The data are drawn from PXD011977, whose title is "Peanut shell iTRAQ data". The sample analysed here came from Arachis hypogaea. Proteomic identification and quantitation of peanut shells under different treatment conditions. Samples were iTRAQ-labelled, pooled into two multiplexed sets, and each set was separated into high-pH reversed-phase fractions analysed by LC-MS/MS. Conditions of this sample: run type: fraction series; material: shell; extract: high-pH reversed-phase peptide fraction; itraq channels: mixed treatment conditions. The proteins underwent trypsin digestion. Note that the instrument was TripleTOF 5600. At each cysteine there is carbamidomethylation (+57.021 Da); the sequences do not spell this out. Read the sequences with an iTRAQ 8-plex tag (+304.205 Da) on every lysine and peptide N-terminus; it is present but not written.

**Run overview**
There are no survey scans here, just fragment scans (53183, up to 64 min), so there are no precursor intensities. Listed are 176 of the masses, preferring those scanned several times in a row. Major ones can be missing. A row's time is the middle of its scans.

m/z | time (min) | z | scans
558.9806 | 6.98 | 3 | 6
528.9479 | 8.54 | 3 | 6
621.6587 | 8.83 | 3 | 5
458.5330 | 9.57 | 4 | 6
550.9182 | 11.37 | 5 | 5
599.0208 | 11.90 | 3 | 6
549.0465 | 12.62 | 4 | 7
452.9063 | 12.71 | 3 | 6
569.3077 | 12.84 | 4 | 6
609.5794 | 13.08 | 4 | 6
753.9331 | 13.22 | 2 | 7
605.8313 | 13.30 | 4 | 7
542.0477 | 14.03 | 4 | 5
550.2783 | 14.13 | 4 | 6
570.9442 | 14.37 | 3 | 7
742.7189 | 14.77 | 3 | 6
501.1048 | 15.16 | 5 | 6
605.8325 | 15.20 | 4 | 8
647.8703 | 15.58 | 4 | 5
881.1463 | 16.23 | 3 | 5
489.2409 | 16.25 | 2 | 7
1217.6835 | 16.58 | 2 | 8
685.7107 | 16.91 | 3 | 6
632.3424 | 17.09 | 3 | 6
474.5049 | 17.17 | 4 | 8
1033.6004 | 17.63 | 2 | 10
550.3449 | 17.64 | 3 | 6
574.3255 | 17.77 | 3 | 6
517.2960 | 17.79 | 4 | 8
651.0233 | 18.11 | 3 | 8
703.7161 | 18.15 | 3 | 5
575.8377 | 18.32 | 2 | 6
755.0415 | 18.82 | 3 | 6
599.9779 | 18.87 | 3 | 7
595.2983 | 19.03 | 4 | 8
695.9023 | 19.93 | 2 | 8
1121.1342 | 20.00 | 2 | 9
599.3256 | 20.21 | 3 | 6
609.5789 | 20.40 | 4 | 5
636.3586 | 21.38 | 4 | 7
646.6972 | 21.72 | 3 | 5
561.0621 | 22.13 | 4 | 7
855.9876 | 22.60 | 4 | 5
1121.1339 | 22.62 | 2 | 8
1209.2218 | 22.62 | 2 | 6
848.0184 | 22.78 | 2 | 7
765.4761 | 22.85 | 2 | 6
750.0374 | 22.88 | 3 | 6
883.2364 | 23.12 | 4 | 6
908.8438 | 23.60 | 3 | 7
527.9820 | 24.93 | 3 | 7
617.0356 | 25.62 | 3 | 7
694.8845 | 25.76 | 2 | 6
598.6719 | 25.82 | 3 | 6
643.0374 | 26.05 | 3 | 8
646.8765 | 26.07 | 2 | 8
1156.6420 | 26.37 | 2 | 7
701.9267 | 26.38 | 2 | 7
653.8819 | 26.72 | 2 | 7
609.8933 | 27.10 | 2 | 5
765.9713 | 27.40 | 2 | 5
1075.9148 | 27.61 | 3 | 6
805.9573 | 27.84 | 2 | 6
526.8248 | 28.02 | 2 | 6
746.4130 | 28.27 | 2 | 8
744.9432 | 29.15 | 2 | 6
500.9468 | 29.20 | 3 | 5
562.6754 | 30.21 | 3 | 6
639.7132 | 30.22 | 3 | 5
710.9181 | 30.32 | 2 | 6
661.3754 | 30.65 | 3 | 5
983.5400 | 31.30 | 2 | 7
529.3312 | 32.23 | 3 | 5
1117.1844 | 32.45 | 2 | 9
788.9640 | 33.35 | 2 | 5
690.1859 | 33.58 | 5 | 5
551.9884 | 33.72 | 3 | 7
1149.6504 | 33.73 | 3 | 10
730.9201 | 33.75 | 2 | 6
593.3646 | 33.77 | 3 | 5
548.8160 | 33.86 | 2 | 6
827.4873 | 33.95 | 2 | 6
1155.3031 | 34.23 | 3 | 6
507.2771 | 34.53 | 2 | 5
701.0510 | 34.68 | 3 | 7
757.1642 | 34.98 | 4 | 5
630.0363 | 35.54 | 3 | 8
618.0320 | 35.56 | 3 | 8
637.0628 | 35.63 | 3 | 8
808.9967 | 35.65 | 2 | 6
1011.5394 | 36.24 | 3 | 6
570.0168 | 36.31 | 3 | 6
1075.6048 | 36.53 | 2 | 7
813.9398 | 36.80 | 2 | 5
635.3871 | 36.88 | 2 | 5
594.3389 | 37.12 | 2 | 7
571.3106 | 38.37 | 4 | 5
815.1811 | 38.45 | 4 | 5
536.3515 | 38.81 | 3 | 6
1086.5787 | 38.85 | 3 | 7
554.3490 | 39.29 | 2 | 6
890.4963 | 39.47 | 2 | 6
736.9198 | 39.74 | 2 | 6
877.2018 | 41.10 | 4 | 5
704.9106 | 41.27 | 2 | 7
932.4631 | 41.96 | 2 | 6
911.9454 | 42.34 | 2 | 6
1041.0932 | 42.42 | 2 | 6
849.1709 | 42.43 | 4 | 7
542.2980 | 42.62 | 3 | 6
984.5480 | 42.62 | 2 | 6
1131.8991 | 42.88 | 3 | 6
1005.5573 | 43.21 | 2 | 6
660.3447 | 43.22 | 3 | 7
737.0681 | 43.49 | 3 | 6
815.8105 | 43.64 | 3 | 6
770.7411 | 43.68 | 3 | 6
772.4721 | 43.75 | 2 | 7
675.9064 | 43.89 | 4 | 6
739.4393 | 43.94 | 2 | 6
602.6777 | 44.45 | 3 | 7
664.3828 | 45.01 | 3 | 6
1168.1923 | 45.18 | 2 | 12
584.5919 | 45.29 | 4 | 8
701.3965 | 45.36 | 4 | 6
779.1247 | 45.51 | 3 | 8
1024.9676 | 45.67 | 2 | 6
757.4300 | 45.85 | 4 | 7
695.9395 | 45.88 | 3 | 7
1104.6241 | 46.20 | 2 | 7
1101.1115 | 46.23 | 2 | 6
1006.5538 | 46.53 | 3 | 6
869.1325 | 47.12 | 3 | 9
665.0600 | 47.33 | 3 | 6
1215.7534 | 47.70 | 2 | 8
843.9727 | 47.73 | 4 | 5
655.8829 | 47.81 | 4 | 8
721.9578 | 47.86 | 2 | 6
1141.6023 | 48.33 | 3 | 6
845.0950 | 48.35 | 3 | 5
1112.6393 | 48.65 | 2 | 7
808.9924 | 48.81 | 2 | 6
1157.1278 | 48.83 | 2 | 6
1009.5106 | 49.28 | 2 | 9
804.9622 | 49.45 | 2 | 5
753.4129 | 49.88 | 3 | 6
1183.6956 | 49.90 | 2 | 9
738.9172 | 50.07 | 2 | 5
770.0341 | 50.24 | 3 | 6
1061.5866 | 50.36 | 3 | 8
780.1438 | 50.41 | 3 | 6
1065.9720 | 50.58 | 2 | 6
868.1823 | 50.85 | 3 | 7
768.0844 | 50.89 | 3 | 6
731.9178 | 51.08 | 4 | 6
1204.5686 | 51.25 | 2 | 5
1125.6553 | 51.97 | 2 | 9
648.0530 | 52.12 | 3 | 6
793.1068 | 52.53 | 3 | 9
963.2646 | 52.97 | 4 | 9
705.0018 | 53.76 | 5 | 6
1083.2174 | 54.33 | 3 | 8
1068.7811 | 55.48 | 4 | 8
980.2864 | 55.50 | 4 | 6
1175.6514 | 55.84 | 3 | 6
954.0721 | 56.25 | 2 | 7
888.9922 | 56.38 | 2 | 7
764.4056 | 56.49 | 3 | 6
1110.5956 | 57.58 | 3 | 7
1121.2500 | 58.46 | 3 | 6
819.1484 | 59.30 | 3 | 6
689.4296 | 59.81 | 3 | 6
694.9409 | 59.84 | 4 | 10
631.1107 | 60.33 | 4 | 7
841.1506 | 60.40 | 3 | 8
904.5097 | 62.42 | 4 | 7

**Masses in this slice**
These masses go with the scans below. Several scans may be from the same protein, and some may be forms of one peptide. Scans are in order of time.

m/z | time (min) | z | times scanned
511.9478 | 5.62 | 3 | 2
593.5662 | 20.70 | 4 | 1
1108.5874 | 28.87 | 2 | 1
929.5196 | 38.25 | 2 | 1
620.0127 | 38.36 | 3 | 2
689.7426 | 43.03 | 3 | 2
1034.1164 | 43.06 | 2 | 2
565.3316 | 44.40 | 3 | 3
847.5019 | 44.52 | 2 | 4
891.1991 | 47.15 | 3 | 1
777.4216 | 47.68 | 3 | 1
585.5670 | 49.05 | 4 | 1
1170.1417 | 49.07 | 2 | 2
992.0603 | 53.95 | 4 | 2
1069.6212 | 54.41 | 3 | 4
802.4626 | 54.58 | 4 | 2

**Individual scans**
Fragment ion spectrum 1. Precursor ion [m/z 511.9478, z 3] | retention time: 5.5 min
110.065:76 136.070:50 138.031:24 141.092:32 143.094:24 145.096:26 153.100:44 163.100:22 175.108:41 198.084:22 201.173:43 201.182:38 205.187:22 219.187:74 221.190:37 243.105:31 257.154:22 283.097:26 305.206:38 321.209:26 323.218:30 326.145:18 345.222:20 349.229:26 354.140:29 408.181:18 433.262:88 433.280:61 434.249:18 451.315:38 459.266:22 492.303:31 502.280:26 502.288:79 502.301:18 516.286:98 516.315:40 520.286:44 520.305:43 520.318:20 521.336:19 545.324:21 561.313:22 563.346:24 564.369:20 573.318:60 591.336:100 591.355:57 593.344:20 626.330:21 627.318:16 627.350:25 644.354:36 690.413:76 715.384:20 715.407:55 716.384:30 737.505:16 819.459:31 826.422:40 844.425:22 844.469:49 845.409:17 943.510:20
Labelled peaks:
345.222 → y3 +AVR
459.266 → y4 +N
516.286 → y5 +G
644.354 → y6 +Q
715.384 → y7 +A
844.425 → y8 +E
943.510 → y9 +V
433.280 → b1 +Q
520.305 → b2 +S
591.336 → b3 +A
690.413 → b4 +V
819.459 → b5 +E
627.318 → y6-NH3
826.422 → y8-H2O
502.288 → b2-H2O
492.303 → a2
563.346 → a3
Candidates:
#1 QSAVEAQGNAVR (confident)
Protein: glycine--tRNA ligase (Ahy_A04g017085, A0A445D9W9)

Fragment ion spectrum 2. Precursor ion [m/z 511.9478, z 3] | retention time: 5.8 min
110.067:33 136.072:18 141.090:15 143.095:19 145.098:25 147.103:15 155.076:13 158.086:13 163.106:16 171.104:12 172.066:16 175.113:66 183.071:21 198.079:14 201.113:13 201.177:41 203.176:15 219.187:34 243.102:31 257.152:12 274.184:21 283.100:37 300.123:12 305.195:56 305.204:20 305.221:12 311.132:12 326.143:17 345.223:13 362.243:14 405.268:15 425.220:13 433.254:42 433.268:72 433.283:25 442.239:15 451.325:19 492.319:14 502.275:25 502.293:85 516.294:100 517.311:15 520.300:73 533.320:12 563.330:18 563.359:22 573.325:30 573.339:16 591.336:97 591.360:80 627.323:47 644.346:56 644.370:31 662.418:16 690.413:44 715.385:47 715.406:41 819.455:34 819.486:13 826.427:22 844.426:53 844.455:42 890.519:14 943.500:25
Same precursor as scan 1 and at about the same time. Shared peaks include that scan's b4, b5, y3, y5, y6, y7, y8 and y9.
Labelled peaks:
274.184 → y2 +VR
345.223 → y3 +A
516.294 → y5 +GN
644.346 → y6 +Q
715.385 → y7 +A
844.426 → y8 +E
943.500 → y9 +V
433.268 → b1 +Q
520.300 → b2 +S
591.336 → b3 +A
690.413 → b4 +V
819.455 → b5 +E
442.239 → y4-NH3
627.323 → y6-NH3
826.427 → y8-H2O
502.293 → b2-H2O
573.325 → b3-H2O
405.268 → a1
Candidates:
#1 QSAVEAQGNAVR (confident)
Protein: glycine--tRNA ligase (Ahy_A04g017085, A0A445D9W9)

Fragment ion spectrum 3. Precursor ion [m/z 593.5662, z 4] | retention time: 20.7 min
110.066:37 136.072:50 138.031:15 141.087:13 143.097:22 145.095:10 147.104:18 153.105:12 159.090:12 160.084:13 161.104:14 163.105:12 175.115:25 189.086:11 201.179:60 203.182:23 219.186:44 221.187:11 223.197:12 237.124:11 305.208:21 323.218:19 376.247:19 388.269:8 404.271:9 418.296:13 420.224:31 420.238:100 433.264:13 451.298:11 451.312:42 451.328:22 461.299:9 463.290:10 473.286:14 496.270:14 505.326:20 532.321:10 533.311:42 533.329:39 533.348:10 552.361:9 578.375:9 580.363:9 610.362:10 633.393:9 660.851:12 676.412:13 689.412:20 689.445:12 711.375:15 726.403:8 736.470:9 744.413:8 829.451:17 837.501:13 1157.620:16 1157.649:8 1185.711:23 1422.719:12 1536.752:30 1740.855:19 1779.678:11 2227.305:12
Labelled peaks:
736.470 → y3 +EKR
433.264 → y4++ +E
1157.620 → y6 +YE
660.851 → y7++ +Y
711.375 → y8++ +T
420.238 → b1 +D
533.329 → b2 +I
689.412 → b4 +VG
505.326 → a2
Candidates:
#1 DIVGFNTYYEEEKR (confident)
Protein: Uncharacterized protein (Ahy_A04g017068, A0A445D9V5)

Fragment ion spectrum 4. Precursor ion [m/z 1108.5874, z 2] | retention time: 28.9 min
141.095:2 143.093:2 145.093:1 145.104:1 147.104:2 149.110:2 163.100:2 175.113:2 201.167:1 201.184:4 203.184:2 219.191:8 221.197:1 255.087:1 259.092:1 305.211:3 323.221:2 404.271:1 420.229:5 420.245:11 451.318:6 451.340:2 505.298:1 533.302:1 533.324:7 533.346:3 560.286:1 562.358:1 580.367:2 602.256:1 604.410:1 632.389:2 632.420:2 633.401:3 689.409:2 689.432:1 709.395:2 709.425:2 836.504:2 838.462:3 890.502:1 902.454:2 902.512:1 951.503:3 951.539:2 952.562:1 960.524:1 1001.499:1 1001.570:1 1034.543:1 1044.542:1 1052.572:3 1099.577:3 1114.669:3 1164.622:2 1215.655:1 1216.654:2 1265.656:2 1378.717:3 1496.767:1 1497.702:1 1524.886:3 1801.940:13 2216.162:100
Against scan 3, the neutral mass is about 155.08 Da lighter. Shared peaks include scan 3's b1, b2 and b4.
Labelled peaks:
451.318 → y1 +K
580.367 → y2 +E
709.395 → y3 +E
838.462 → y4 +E
1001.499 → y5 +Y
420.245 → b1 +D
533.324 → b2 +I
632.389 → b3 +V
689.409 → b4 +G
951.503 → b6 +FN[+0.9840]
1052.572 → b7 +T
562.358 → y2-H2O
1034.543 → b7-H2O
1099.577 → precursor-H2O++
305.211 → intact tag
Candidates:
#1 DIVGFN[+0.9840]TYYEEEK (fairly confident)
#2 DIVGFNTYYEEEK with an M+1 precursor (doubtful)
A deamidated peptide is hard to tell from a heavier isotope of the unmodified one.
Protein: Uncharacterized protein (Ahy_A04g017068, A0A445D9V5)

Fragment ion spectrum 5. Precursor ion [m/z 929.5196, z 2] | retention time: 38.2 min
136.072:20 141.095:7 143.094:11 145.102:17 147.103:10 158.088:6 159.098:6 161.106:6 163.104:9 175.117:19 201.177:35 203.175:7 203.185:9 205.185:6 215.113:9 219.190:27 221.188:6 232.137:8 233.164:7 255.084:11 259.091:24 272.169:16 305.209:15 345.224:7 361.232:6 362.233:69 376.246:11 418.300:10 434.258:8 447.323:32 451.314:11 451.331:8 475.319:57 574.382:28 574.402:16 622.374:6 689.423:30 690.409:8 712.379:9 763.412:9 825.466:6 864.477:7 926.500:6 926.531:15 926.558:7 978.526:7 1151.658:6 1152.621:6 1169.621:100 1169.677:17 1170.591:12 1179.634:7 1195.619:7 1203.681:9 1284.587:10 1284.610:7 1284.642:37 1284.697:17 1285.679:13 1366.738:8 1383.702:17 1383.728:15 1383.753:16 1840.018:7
Labelled peaks:
175.117 → y1 +R
232.137 → y2 +G
345.224 → y3 +I
712.379 → y6 +GYF
825.466 → y7 +L
926.500 → y8 +T
1284.610 → y11 +N[+0.9840]NE
1383.702 → y12 +V
362.233 → b1 +G
475.319 → b2 +I
574.382 → b3 +V
689.423 → b4 +N[+0.9840]
1366.738 → b10
215.113 → y2-NH3
447.323 → a2
Candidates:
#1 GIVN[+0.9840]NETLGYFIGR (leaning)
#2 GIVNN[+0.9840]ETLGYFIGR (doubtful)
Localization is not certain.
Protein: glycine--tRNA ligase (Ahy_A04g017085, A0A445D9W9)

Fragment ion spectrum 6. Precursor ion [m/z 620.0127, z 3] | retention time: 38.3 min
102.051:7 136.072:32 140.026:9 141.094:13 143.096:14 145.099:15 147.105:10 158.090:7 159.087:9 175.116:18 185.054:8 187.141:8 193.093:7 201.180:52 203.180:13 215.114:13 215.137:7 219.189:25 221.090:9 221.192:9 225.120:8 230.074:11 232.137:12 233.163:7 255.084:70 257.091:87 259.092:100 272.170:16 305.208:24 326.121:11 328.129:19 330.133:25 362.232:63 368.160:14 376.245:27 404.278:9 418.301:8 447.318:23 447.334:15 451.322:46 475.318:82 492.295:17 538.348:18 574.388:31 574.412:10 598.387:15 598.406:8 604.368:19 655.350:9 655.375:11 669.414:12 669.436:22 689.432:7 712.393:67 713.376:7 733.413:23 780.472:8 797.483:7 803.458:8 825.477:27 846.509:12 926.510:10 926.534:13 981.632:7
Labelled peaks:
175.116 → y1 +R
232.137 → y2 +G
492.295 → y4 +FI
655.350 → y5 +Y
825.477 → y7 +LG
926.510 → y8 +T
362.232 → b1 +G
475.318 → b2 +I
574.388 → b3 +V
803.458 → b5 +NN[+0.9840]
158.090 → y1-NH3
215.114 → y2-NH3
447.318 → a2
368.160 → int. GYF
Candidates:
#1 GIVNN[+0.9840]ETLGYFIGR (tentative)
#2 GIVN[+0.9840]NETLGYFIGR (tentative)
Localization is not certain.
Protein: glycine--tRNA ligase (Ahy_A04g017085, A0A445D9W9)

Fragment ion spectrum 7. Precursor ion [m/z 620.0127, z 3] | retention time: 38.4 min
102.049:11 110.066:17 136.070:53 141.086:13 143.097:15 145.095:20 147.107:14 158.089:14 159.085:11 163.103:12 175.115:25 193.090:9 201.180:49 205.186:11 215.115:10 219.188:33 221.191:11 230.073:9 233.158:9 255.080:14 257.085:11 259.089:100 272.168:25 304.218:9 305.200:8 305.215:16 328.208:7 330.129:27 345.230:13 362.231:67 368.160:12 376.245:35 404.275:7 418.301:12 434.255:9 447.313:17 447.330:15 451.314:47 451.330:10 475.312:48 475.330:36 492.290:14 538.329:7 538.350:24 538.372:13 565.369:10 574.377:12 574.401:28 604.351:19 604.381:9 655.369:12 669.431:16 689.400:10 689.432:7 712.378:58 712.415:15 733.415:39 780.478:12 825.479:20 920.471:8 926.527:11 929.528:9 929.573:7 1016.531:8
Labelled peaks:
175.115 → y1 +R
345.230 → y3 +IG
492.290 → y4 +F
655.369 → y5 +Y
712.378 → y6 +G
926.527 → y8 +TL
362.231 → b1 +G
475.312 → b2 +I
574.377 → b3 +V
689.400 → b4 +N[+0.9840]
158.089 → y1-NH3
215.115 → y2-NH3
1016.531 → b7-NH3
447.330 → a2
368.160 → int. GYF
Candidates:
#1 GIVN[+0.9840]NETLGYFIGR (leaning)
#2 GIVNN[+0.9840]ETLGYFIGR (doubtful)
#3 GIVNNETLGYFIGR with an M+1 precursor (doubtful)
Protein: glycine--tRNA ligase (Ahy_A04g017085, A0A445D9W9)

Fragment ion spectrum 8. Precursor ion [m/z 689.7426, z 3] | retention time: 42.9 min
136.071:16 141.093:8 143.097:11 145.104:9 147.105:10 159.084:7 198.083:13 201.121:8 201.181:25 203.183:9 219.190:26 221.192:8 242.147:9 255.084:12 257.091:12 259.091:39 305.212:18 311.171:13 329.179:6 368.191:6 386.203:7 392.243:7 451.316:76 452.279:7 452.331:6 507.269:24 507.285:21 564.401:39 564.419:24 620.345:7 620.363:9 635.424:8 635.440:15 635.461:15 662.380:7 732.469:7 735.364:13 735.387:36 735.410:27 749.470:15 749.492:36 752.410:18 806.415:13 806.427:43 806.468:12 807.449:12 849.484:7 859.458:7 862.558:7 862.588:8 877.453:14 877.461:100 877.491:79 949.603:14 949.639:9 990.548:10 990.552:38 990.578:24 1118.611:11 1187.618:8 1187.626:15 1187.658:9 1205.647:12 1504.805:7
Labelled peaks:
451.316 → y1 +K
564.401 → y2 +L
635.440 → y3 +A
749.492 → y4 +N
862.558 → y5 +L
949.603 → y6 +S
392.243 → b1 +S
507.269 → b2 +D
620.363 → b3 +I
735.387 → b4 +D
806.415 → b5 +A
877.453 → b6 +A
990.548 → b7 +L
1118.611 → b8 +Q
1205.647 → b9 +S
732.469 → y4-NH3
859.458 → b6-H2O
1187.618 → b9-H2O
386.203 → int. SLNA
305.212 → intact tag
Candidates:
#1 SDIDAALQSLNALK (confident)
Protein: glycine--tRNA ligase (Ahy_A04g017085, A0A445D9W9)

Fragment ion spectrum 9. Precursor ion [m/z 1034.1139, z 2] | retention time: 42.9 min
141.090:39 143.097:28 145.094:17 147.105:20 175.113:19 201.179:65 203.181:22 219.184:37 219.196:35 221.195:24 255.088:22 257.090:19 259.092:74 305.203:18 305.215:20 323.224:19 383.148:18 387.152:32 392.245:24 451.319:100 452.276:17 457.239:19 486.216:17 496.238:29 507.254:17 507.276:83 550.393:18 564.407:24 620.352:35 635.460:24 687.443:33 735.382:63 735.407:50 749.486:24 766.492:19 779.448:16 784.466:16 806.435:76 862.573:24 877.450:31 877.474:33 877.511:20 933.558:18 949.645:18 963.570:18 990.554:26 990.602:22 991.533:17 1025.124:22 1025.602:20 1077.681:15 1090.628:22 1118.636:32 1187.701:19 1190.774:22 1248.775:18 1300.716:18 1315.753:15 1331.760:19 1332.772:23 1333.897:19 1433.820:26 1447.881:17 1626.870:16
Same neutral mass as scan 8, in a different charge state and at about the same time. Recurring here: scan 8's b3, b4, b6, b7, y1, y2, y4 and y5.
Labelled peaks:
451.319 → y1 +K
564.407 → y2 +L
749.486 → y4 +NA
862.573 → y5 +L
1077.681 → y7 +QS
392.245 → b1 +S
507.276 → b2 +D
620.352 → b3 +I
735.382 → b4 +D
806.435 → b5 +A
877.450 → b6 +A
990.554 → b7 +L
1300.716 → b10-H2O
1025.602 → precursor-NH3++
305.215 → intact tag
Candidates:
#1 SDIDAALQSLNALK (confident)
Protein: glycine--tRNA ligase (Ahy_A04g017085, A0A445D9W9)

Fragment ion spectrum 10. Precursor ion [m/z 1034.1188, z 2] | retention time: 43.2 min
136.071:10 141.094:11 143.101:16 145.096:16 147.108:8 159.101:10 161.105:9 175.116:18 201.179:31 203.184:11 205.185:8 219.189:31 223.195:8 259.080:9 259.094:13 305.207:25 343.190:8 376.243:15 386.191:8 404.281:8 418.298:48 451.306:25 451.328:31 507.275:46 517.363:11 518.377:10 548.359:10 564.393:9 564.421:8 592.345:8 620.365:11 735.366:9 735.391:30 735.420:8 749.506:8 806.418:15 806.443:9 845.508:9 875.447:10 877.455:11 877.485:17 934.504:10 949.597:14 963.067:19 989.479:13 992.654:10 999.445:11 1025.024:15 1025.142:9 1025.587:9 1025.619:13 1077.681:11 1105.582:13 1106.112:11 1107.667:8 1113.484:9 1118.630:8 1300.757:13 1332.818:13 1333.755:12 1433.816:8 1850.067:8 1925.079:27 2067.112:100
The same precursor as scan 9 and at about the same time. Shared peaks include scan 9's b2, b3, b4, b5, b6 and y2.
Labelled peaks:
564.393 → y2 +LK
949.597 → y6
1332.818 → y10
507.275 → b2 +SD
620.365 → b3 +I
735.391 → b4 +D
806.418 → b5 +A
877.455 → b6 +A
1025.587 → precursor-NH3++
Candidates:
#1 SDIDAALQSLNALK (confident)
Protein: glycine--tRNA ligase (Ahy_A04g017085, A0A445D9W9)

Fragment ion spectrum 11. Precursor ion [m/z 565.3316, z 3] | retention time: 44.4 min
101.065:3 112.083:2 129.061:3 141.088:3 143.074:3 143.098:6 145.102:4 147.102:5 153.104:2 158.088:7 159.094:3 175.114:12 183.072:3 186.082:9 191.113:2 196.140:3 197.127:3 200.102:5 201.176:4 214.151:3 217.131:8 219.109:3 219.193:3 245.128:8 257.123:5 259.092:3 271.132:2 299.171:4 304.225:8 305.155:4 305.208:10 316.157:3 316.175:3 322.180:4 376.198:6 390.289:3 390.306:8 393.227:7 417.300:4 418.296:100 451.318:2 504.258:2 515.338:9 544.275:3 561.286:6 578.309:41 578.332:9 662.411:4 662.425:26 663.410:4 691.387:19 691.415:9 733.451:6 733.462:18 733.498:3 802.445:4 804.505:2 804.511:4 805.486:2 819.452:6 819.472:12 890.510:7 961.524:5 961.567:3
Labelled peaks:
393.227 → y3 +AFR
578.309 → y5 +GQ
691.387 → y6 +I
819.452 → y7 +Q
961.524 → y9 +AA
418.296 → b1 +L
662.411 → b3 +PF
733.451 → b4 +A
804.505 → b5 +A
305.155 → y2-NH3
376.198 → y3-NH3
504.258 → y4-NH3
561.286 → y5-NH3
390.306 → a1
200.102 → int. AQ
245.128 → int. PF
257.123 → int. GQA
299.171 → int. QIG
Candidates:
#1 LPFAAAQIGQAFR (confident)
Protein: glycine--tRNA ligase (Ahy_A04g017085, A0A445D9W9)

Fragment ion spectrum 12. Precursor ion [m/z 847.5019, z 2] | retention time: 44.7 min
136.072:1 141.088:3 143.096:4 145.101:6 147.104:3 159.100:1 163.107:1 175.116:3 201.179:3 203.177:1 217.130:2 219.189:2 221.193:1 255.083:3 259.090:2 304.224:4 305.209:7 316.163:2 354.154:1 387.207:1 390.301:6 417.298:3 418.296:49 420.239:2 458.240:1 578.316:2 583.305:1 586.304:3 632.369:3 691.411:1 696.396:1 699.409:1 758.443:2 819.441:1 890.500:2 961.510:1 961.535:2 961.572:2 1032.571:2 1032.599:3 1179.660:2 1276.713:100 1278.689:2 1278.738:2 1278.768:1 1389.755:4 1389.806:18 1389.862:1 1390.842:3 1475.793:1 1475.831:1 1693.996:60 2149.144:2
The same neutral mass as scan 11, at another charge and at about the same time. Shared peaks include scan 11's b1, y5, y7 and y9.
Labelled peaks:
175.116 → y1 +R
578.316 → y5
819.441 → y7 +QI
890.500 → y8 +A
961.510 → y9 +A
1032.571 → y10 +A
418.296 → b1 +L
390.301 → a1
Candidates:
#1 LPFAAAQIGQAFR (confident)
Protein: glycine--tRNA ligase (Ahy_A04g017085, A0A445D9W9)

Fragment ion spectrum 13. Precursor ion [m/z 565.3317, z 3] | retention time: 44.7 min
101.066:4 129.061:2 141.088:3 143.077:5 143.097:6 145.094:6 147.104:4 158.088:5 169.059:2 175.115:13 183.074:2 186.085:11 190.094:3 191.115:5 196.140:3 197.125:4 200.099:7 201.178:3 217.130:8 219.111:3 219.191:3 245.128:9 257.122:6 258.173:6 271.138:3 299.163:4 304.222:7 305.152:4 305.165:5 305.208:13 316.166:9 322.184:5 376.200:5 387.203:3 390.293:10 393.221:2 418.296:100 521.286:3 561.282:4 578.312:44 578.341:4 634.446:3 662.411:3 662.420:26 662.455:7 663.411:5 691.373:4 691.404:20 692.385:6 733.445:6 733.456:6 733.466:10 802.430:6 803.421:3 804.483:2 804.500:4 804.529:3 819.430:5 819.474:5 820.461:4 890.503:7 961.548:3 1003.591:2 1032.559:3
The same precursor as scan 11 and at about the same time. Shared peaks include that scan's b1, b3, b4, b5, y3 and y5.
Labelled peaks:
322.184 → y2 +FR
393.221 → y3 +A
521.286 → y4 +Q
578.312 → y5 +G
1032.559 → y10
418.296 → b1 +L
662.420 → b3 +PF
733.456 → b4 +A
804.500 → b5 +A
1003.591 → b7 +AQ
305.165 → y2-NH3
376.200 → y3-NH3
561.282 → y5-NH3
802.430 → y7-NH3
219.111 → int. FA
245.128 → int. PF
271.138 → int. AAQ
316.166 → int. PFA
387.203 → int. PFAA
Candidates:
#1 LPFAAAQIGQAFR (confident)
Protein: glycine--tRNA ligase (Ahy_A04g017085, A0A445D9W9)

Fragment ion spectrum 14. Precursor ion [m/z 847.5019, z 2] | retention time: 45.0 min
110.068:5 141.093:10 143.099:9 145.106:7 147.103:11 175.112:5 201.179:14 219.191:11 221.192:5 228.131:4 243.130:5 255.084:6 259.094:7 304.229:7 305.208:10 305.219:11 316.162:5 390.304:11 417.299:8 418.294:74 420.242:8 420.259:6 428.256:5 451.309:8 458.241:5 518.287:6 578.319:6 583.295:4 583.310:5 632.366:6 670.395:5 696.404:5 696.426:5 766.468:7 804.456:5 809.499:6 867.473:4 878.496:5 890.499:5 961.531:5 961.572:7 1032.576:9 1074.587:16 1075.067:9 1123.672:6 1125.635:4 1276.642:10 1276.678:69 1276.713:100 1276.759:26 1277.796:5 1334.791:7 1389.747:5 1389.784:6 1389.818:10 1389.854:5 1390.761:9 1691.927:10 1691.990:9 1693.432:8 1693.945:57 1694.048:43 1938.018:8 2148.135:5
The same precursor as scan 12 and at about the same time. The peaks in common include scan 12's b1, y5, y8, y9 and y10.
Labelled peaks:
578.319 → y5
890.499 → y8 +AQI
961.531 → y9 +A
1032.576 → y10 +A
1276.678 → y12 +PF
418.294 → b1 +L
390.304 → a1
458.241 → int. PFAAA
Candidates:
#1 LPFAAAQIGQAFR (fairly confident)
Protein: glycine--tRNA ligase (Ahy_A04g017085, A0A445D9W9)

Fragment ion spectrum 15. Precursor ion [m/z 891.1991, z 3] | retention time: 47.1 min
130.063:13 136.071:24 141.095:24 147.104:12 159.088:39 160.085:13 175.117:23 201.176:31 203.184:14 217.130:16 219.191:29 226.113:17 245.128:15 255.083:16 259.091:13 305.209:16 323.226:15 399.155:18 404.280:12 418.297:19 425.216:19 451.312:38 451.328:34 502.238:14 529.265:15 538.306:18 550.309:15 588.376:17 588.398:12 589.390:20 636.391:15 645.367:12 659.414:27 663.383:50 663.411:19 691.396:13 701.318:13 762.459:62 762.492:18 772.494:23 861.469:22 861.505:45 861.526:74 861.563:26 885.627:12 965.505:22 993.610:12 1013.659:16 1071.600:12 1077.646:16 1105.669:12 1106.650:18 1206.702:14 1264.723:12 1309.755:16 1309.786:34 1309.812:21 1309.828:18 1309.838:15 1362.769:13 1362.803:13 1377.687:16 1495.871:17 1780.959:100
Labelled peaks:
451.312 → y1 +K
588.376 → y2 +H
659.414 → y3 +A
772.494 → y4 +L
1013.659 → y6 +QI
1309.786 → y9 +PQA
663.383 → b4
762.459 → b5 +V
861.526 → b6 +V
1362.769 → b10
645.367 → b4-H2O
425.216 → int. PQAQ
Candidates:
#1 GMGLVVPFWAPQAQILAHK (confident)
Protein: Glycosyltransferase (Ahy_A04g017640, A0A445DBM1)

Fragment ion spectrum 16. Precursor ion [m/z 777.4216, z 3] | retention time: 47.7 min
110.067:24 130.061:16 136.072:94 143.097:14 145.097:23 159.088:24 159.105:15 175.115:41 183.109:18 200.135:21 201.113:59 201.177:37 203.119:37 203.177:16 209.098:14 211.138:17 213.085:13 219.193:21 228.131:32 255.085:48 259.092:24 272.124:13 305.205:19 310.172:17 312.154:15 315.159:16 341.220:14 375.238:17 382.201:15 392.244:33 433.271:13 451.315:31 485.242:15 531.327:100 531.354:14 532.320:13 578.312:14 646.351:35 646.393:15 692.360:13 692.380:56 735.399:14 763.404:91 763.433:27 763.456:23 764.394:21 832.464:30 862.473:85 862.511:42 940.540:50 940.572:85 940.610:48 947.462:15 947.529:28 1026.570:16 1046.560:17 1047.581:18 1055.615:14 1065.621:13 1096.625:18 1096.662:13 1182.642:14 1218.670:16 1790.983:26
Labelled peaks:
375.238 → y3 +VTR
531.327 → y5 +GV
646.351 → y6 +D
832.464 → y8 +SV
947.462 → y9 +D
1046.560 → y10 +V
392.244 → b1 +S
692.360 → b3 +WN
763.404 → b4 +A
862.473 → b5 +V
272.124 → int. VDG
Candidates:
#1 SWNAVYSTAVDSVDGVVTR (confident)
Protein: Dipeptidylpeptidase IV N-terminal domain-containing protein (Ahy_A02g007269, A0A445ECF9)

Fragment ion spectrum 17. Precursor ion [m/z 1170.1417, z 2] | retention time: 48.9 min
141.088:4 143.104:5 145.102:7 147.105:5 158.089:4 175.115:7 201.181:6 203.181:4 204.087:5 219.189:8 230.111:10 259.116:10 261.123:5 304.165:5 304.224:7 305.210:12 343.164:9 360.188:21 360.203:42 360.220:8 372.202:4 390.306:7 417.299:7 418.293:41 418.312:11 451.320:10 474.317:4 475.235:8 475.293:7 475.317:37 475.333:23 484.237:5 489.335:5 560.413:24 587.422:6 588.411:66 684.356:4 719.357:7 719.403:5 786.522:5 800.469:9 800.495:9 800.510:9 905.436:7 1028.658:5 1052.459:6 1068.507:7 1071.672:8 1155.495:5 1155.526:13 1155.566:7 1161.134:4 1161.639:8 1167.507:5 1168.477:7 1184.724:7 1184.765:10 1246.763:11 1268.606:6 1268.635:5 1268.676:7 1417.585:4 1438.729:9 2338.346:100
Labelled peaks:
360.203 → y3 +QGR
475.235 → y4 +D
719.357 → y6 +ML
905.436 → y8 +GE
1155.495 → y10 +SY
1268.606 → y11 +I
1438.729 → y13 +GL
418.293 → b1 +L
475.317 → b2 +G
588.411 → b3 +L
800.469 → b5 +PD
1184.724 → b9
390.306 → a1
560.413 → a3
1161.134 → precursor-H2O++
1161.639 → precursor-H2O++ M+1
Candidates:
#1 LGLPDTGLISYGEMLDQGR (confident)
Protein: Uncharacterized protein (Ahy_A04g017068, A0A445D9V5)

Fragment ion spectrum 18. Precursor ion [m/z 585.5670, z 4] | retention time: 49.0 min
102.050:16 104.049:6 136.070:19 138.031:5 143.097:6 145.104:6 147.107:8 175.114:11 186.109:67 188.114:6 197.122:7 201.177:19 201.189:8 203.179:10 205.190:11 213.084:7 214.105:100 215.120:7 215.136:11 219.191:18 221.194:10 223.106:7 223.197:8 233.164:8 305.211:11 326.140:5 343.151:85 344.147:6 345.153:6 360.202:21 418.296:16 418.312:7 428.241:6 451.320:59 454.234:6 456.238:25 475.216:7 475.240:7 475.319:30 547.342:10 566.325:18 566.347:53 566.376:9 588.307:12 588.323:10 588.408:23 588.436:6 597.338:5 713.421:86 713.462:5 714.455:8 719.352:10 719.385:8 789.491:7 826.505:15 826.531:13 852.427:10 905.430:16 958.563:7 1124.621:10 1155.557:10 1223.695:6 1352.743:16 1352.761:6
Same neutral mass as scan 17, at another charge and at about the same time. Recurring here: that scan's b1, b2, b3, y3, y6 and y8.
Labelled peaks:
360.202 → y3 +QGR
588.307 → y5 +LD
719.352 → y6 +M
905.430 → y8 +GE
418.296 → b1 +L
475.319 → b2 +G
588.408 → b3 +L
958.563 → b7
Candidates:
#1 LGLPDTGLISYGEMLDQGR (fairly confident)
Protein: Uncharacterized protein (Ahy_A04g017068, A0A445D9V5)

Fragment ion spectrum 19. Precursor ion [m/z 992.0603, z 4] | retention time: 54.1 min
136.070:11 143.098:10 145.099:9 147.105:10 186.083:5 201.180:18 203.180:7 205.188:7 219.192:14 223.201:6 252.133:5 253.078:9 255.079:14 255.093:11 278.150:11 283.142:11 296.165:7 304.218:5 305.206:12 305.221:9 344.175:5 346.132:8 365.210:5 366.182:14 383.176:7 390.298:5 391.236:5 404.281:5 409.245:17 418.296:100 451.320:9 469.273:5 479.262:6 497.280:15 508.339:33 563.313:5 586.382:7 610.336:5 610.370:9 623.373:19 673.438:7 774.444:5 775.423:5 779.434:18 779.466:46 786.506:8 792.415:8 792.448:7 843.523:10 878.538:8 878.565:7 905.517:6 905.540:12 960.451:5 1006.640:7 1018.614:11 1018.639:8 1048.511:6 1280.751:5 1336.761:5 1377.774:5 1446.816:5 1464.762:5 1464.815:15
Labelled peaks:
451.320 → y1 +K
508.339 → y2 +G
623.373 → y3 +N[+0.9840]
779.466 → y5 +GV
878.538 → y6 +V
418.296 → b1 +I
586.382 → b3 +PA
786.506 → b5 +SL
843.523 → b6 +G
1464.762 → b12
390.298 → a1
283.142 → int. PGGA
409.245 → int. PPTI
Candidates:
#1 IPASLGYGEQGSPPTIPGGATLIFDTELVGVN[+0.9840]GK (fairly confident)
Protein: peptidylprolyl isomerase (Ahy_A04g019837, A0A445DGQ0)

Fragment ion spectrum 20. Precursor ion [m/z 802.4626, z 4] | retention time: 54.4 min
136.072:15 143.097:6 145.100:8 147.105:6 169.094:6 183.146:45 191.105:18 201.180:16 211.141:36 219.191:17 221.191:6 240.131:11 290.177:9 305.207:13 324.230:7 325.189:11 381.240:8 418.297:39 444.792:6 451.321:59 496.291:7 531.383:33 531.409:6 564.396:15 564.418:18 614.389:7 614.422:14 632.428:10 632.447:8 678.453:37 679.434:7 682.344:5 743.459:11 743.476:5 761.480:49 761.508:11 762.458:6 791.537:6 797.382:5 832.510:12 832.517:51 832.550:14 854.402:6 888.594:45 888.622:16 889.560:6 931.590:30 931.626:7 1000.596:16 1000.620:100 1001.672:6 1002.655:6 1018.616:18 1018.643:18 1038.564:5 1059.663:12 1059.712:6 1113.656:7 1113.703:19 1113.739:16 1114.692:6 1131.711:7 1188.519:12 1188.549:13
Labelled peaks:
451.321 → y1 +K
564.396 → y2 +L
678.453 → y3 +N
791.537 → y4 +I
888.594 → y5 +P
444.792 → y5++
1059.663 → y7 +GN
1038.564 → y17++
418.297 → b1 +L
531.383 → b2 +L
632.428 → b3 +T
761.480 → b4 +E
832.510 → b5 +A
931.590 → b6 +V
1018.616 → b7 +S
1131.711 → b8 +I
614.422 → b3-H2O
743.459 → b4-H2O
1000.596 → b7-H2O
1113.703 → b8-H2O
324.230 → int. IPI
325.189 → int. NPI
Candidates:
#1 LLTEAVSIPIIGDADN[+0.9840]GYGNPINLK (leaning)
#2 LLTEAVSIPIIGDADNGYGNPINLK with an M+1 precursor (doubtful)
A deamidated peptide is hard to tell from a heavier isotope of the unmodified one.
Protein: Uncharacterized protein (Ahy_A04g017068, A0A445D9V5)

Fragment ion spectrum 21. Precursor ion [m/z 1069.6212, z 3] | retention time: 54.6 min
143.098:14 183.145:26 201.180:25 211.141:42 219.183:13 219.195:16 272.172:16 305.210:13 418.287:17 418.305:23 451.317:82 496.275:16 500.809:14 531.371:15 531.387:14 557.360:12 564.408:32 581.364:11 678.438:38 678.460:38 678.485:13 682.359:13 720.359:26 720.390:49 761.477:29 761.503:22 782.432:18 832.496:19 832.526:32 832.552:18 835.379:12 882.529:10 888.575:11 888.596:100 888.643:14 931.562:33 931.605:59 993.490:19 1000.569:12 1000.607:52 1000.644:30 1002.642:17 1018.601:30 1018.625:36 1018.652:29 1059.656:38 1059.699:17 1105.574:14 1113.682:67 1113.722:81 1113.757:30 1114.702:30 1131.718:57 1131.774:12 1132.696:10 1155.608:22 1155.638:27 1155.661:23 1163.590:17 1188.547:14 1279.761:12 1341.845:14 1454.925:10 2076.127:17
Labelled peaks:
451.317 → y1 +K
564.408 → y2 +L
678.438 → y3 +N
888.575 → y5 +PI
1002.642 → y6 +N
1059.656 → y7 +G
1279.761 → y9 +GY
2076.127 → y17
418.305 → b1 +L
531.387 → b2 +L
761.477 → b4 +TE
832.496 → b5 +A
931.562 → b6 +V
1018.601 → b7 +S
1131.718 → b8 +I
1341.845 → b10 +PI
1454.925 → b11 +I
1000.607 → b7-H2O
1113.682 → b8-H2O
Candidates:
#1 LLTEAVSIPIIGDADN[+0.9840]GYGNPINLK (tentative)
#2 LLTEAVSIPIIGDADNGYGNPINLK with an M+1 precursor (tentative)
A deamidated peptide is hard to tell from a heavier isotope of the unmodified one.
Protein: Uncharacterized protein (Ahy_A04g017068, A0A445D9V5)

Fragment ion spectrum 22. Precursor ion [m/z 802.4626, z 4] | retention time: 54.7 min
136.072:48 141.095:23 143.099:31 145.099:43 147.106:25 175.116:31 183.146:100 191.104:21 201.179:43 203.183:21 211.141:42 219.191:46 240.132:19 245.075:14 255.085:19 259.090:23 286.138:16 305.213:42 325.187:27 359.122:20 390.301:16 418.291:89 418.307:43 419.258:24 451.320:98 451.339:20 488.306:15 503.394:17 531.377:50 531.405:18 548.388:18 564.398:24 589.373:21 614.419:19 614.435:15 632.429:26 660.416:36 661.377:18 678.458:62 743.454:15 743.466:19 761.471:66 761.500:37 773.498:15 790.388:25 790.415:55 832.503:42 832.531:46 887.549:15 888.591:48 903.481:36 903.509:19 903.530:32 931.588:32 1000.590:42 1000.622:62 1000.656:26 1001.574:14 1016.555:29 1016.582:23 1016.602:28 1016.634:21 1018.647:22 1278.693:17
Labelled peaks:
451.320 → y1 +K
564.398 → y2 +L
678.458 → y3 +N
888.591 → y5 +PI
418.291 → b1 +L
531.377 → b2 +L
632.429 → b3 +T
761.471 → b4 +E
832.503 → b5 +A
931.588 → b6 +V
614.419 → b3-H2O
743.466 → b4-H2O
1000.590 → b7-H2O
390.301 → a1
503.394 → a2
286.138 → int. IGD
325.187 → int. NPI
359.122 → int. GDAD
305.213 → intact tag
Candidates:
#1 LLTEAVSIPIIGDADN[+0.9840]GYGNPINLK (tentative)
#2 LLTEAVSIPIIGDADNGYGNPINLK with an M+1 precursor (doubtful)
#3 LLTEAVSIPIIGDADNGYGN[+0.9840]PINLK (doubtful)
A deamidated peptide is hard to tell from a heavier isotope of the unmodified one.
Protein: Uncharacterized protein (Ahy_A04g017068, A0A445D9V5)

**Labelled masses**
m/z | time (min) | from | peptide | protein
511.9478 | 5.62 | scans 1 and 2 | QSAVEAQGNAVR | glycine--tRNA ligase (A0A445D9W9)
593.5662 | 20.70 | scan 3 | DIVGFNTYYEEEKR | Uncharacterized protein (A0A445D9V5)
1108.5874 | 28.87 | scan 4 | DIVGFN[+0.9840]TYYEEEK | Uncharacterized protein (A0A445D9V5)
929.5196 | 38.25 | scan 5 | GIVN[+0.9840]NETLGYFIGR (site uncertain) | glycine--tRNA ligase (A0A445D9W9)
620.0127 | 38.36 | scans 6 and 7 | GIVN[+0.9840]NETLGYFIGR (modification uncertain) | glycine--tRNA ligase (A0A445D9W9)
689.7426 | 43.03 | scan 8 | SDIDAALQSLNALK | glycine--tRNA ligase (A0A445D9W9)
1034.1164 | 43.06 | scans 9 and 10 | SDIDAALQSLNALK | glycine--tRNA ligase (A0A445D9W9)
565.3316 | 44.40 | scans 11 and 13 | LPFAAAQIGQAFR | glycine--tRNA ligase (A0A445D9W9)
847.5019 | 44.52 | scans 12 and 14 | LPFAAAQIGQAFR | glycine--tRNA ligase (A0A445D9W9)
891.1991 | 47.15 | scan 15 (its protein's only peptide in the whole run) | GMGLVVPFWAPQAQILAHK | Glycosyltransferase (A0A445DBM1) (rests on one peptide)
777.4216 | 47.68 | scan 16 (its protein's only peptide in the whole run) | SWNAVYSTAVDSVDGVVTR | Dipeptidylpeptidase IV N-terminal domain-containing protein (A0A445ECF9) (rests on one peptide)
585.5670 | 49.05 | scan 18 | LGLPDTGLISYGEMLDQGR | Uncharacterized protein (A0A445D9V5)
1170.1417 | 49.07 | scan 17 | LGLPDTGLISYGEMLDQGR | Uncharacterized protein (A0A445D9V5)
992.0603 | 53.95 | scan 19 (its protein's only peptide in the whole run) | IPASLGYGEQGSPPTIPGGATLIFDTELVGVN[+0.9840]GK | peptidylprolyl isomerase (A0A445DGQ0) (rests on one peptide)
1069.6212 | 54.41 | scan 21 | LLTEAVSIPIIGDADN[+0.9840]GYGNPINLK (uncertain) | Uncharacterized protein (A0A445D9V5)
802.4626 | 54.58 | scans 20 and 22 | LLTEAVSIPIIGDADN[+0.9840]GYGNPINLK (uncertain) | Uncharacterized protein (A0A445D9V5)

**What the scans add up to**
- Scans 1, 2, 5, 6, 7, 8, 9, 10, 11, 12, 13 and 14: 4 peptides of glycine--tRNA ligase (Ahy_A04g017085, A0A445D9W9). These scans cover residues 51-62, 72-85, 310-322 and 390-403 of its 469 residues.
- Scans 3, 4, 17, 18, 20, 21 and 22: 4 peptides of Uncharacterized protein (Ahy_A04g017068, A0A445D9V5). These scans cover residues 135-178 and 357-370 of its 446 residues.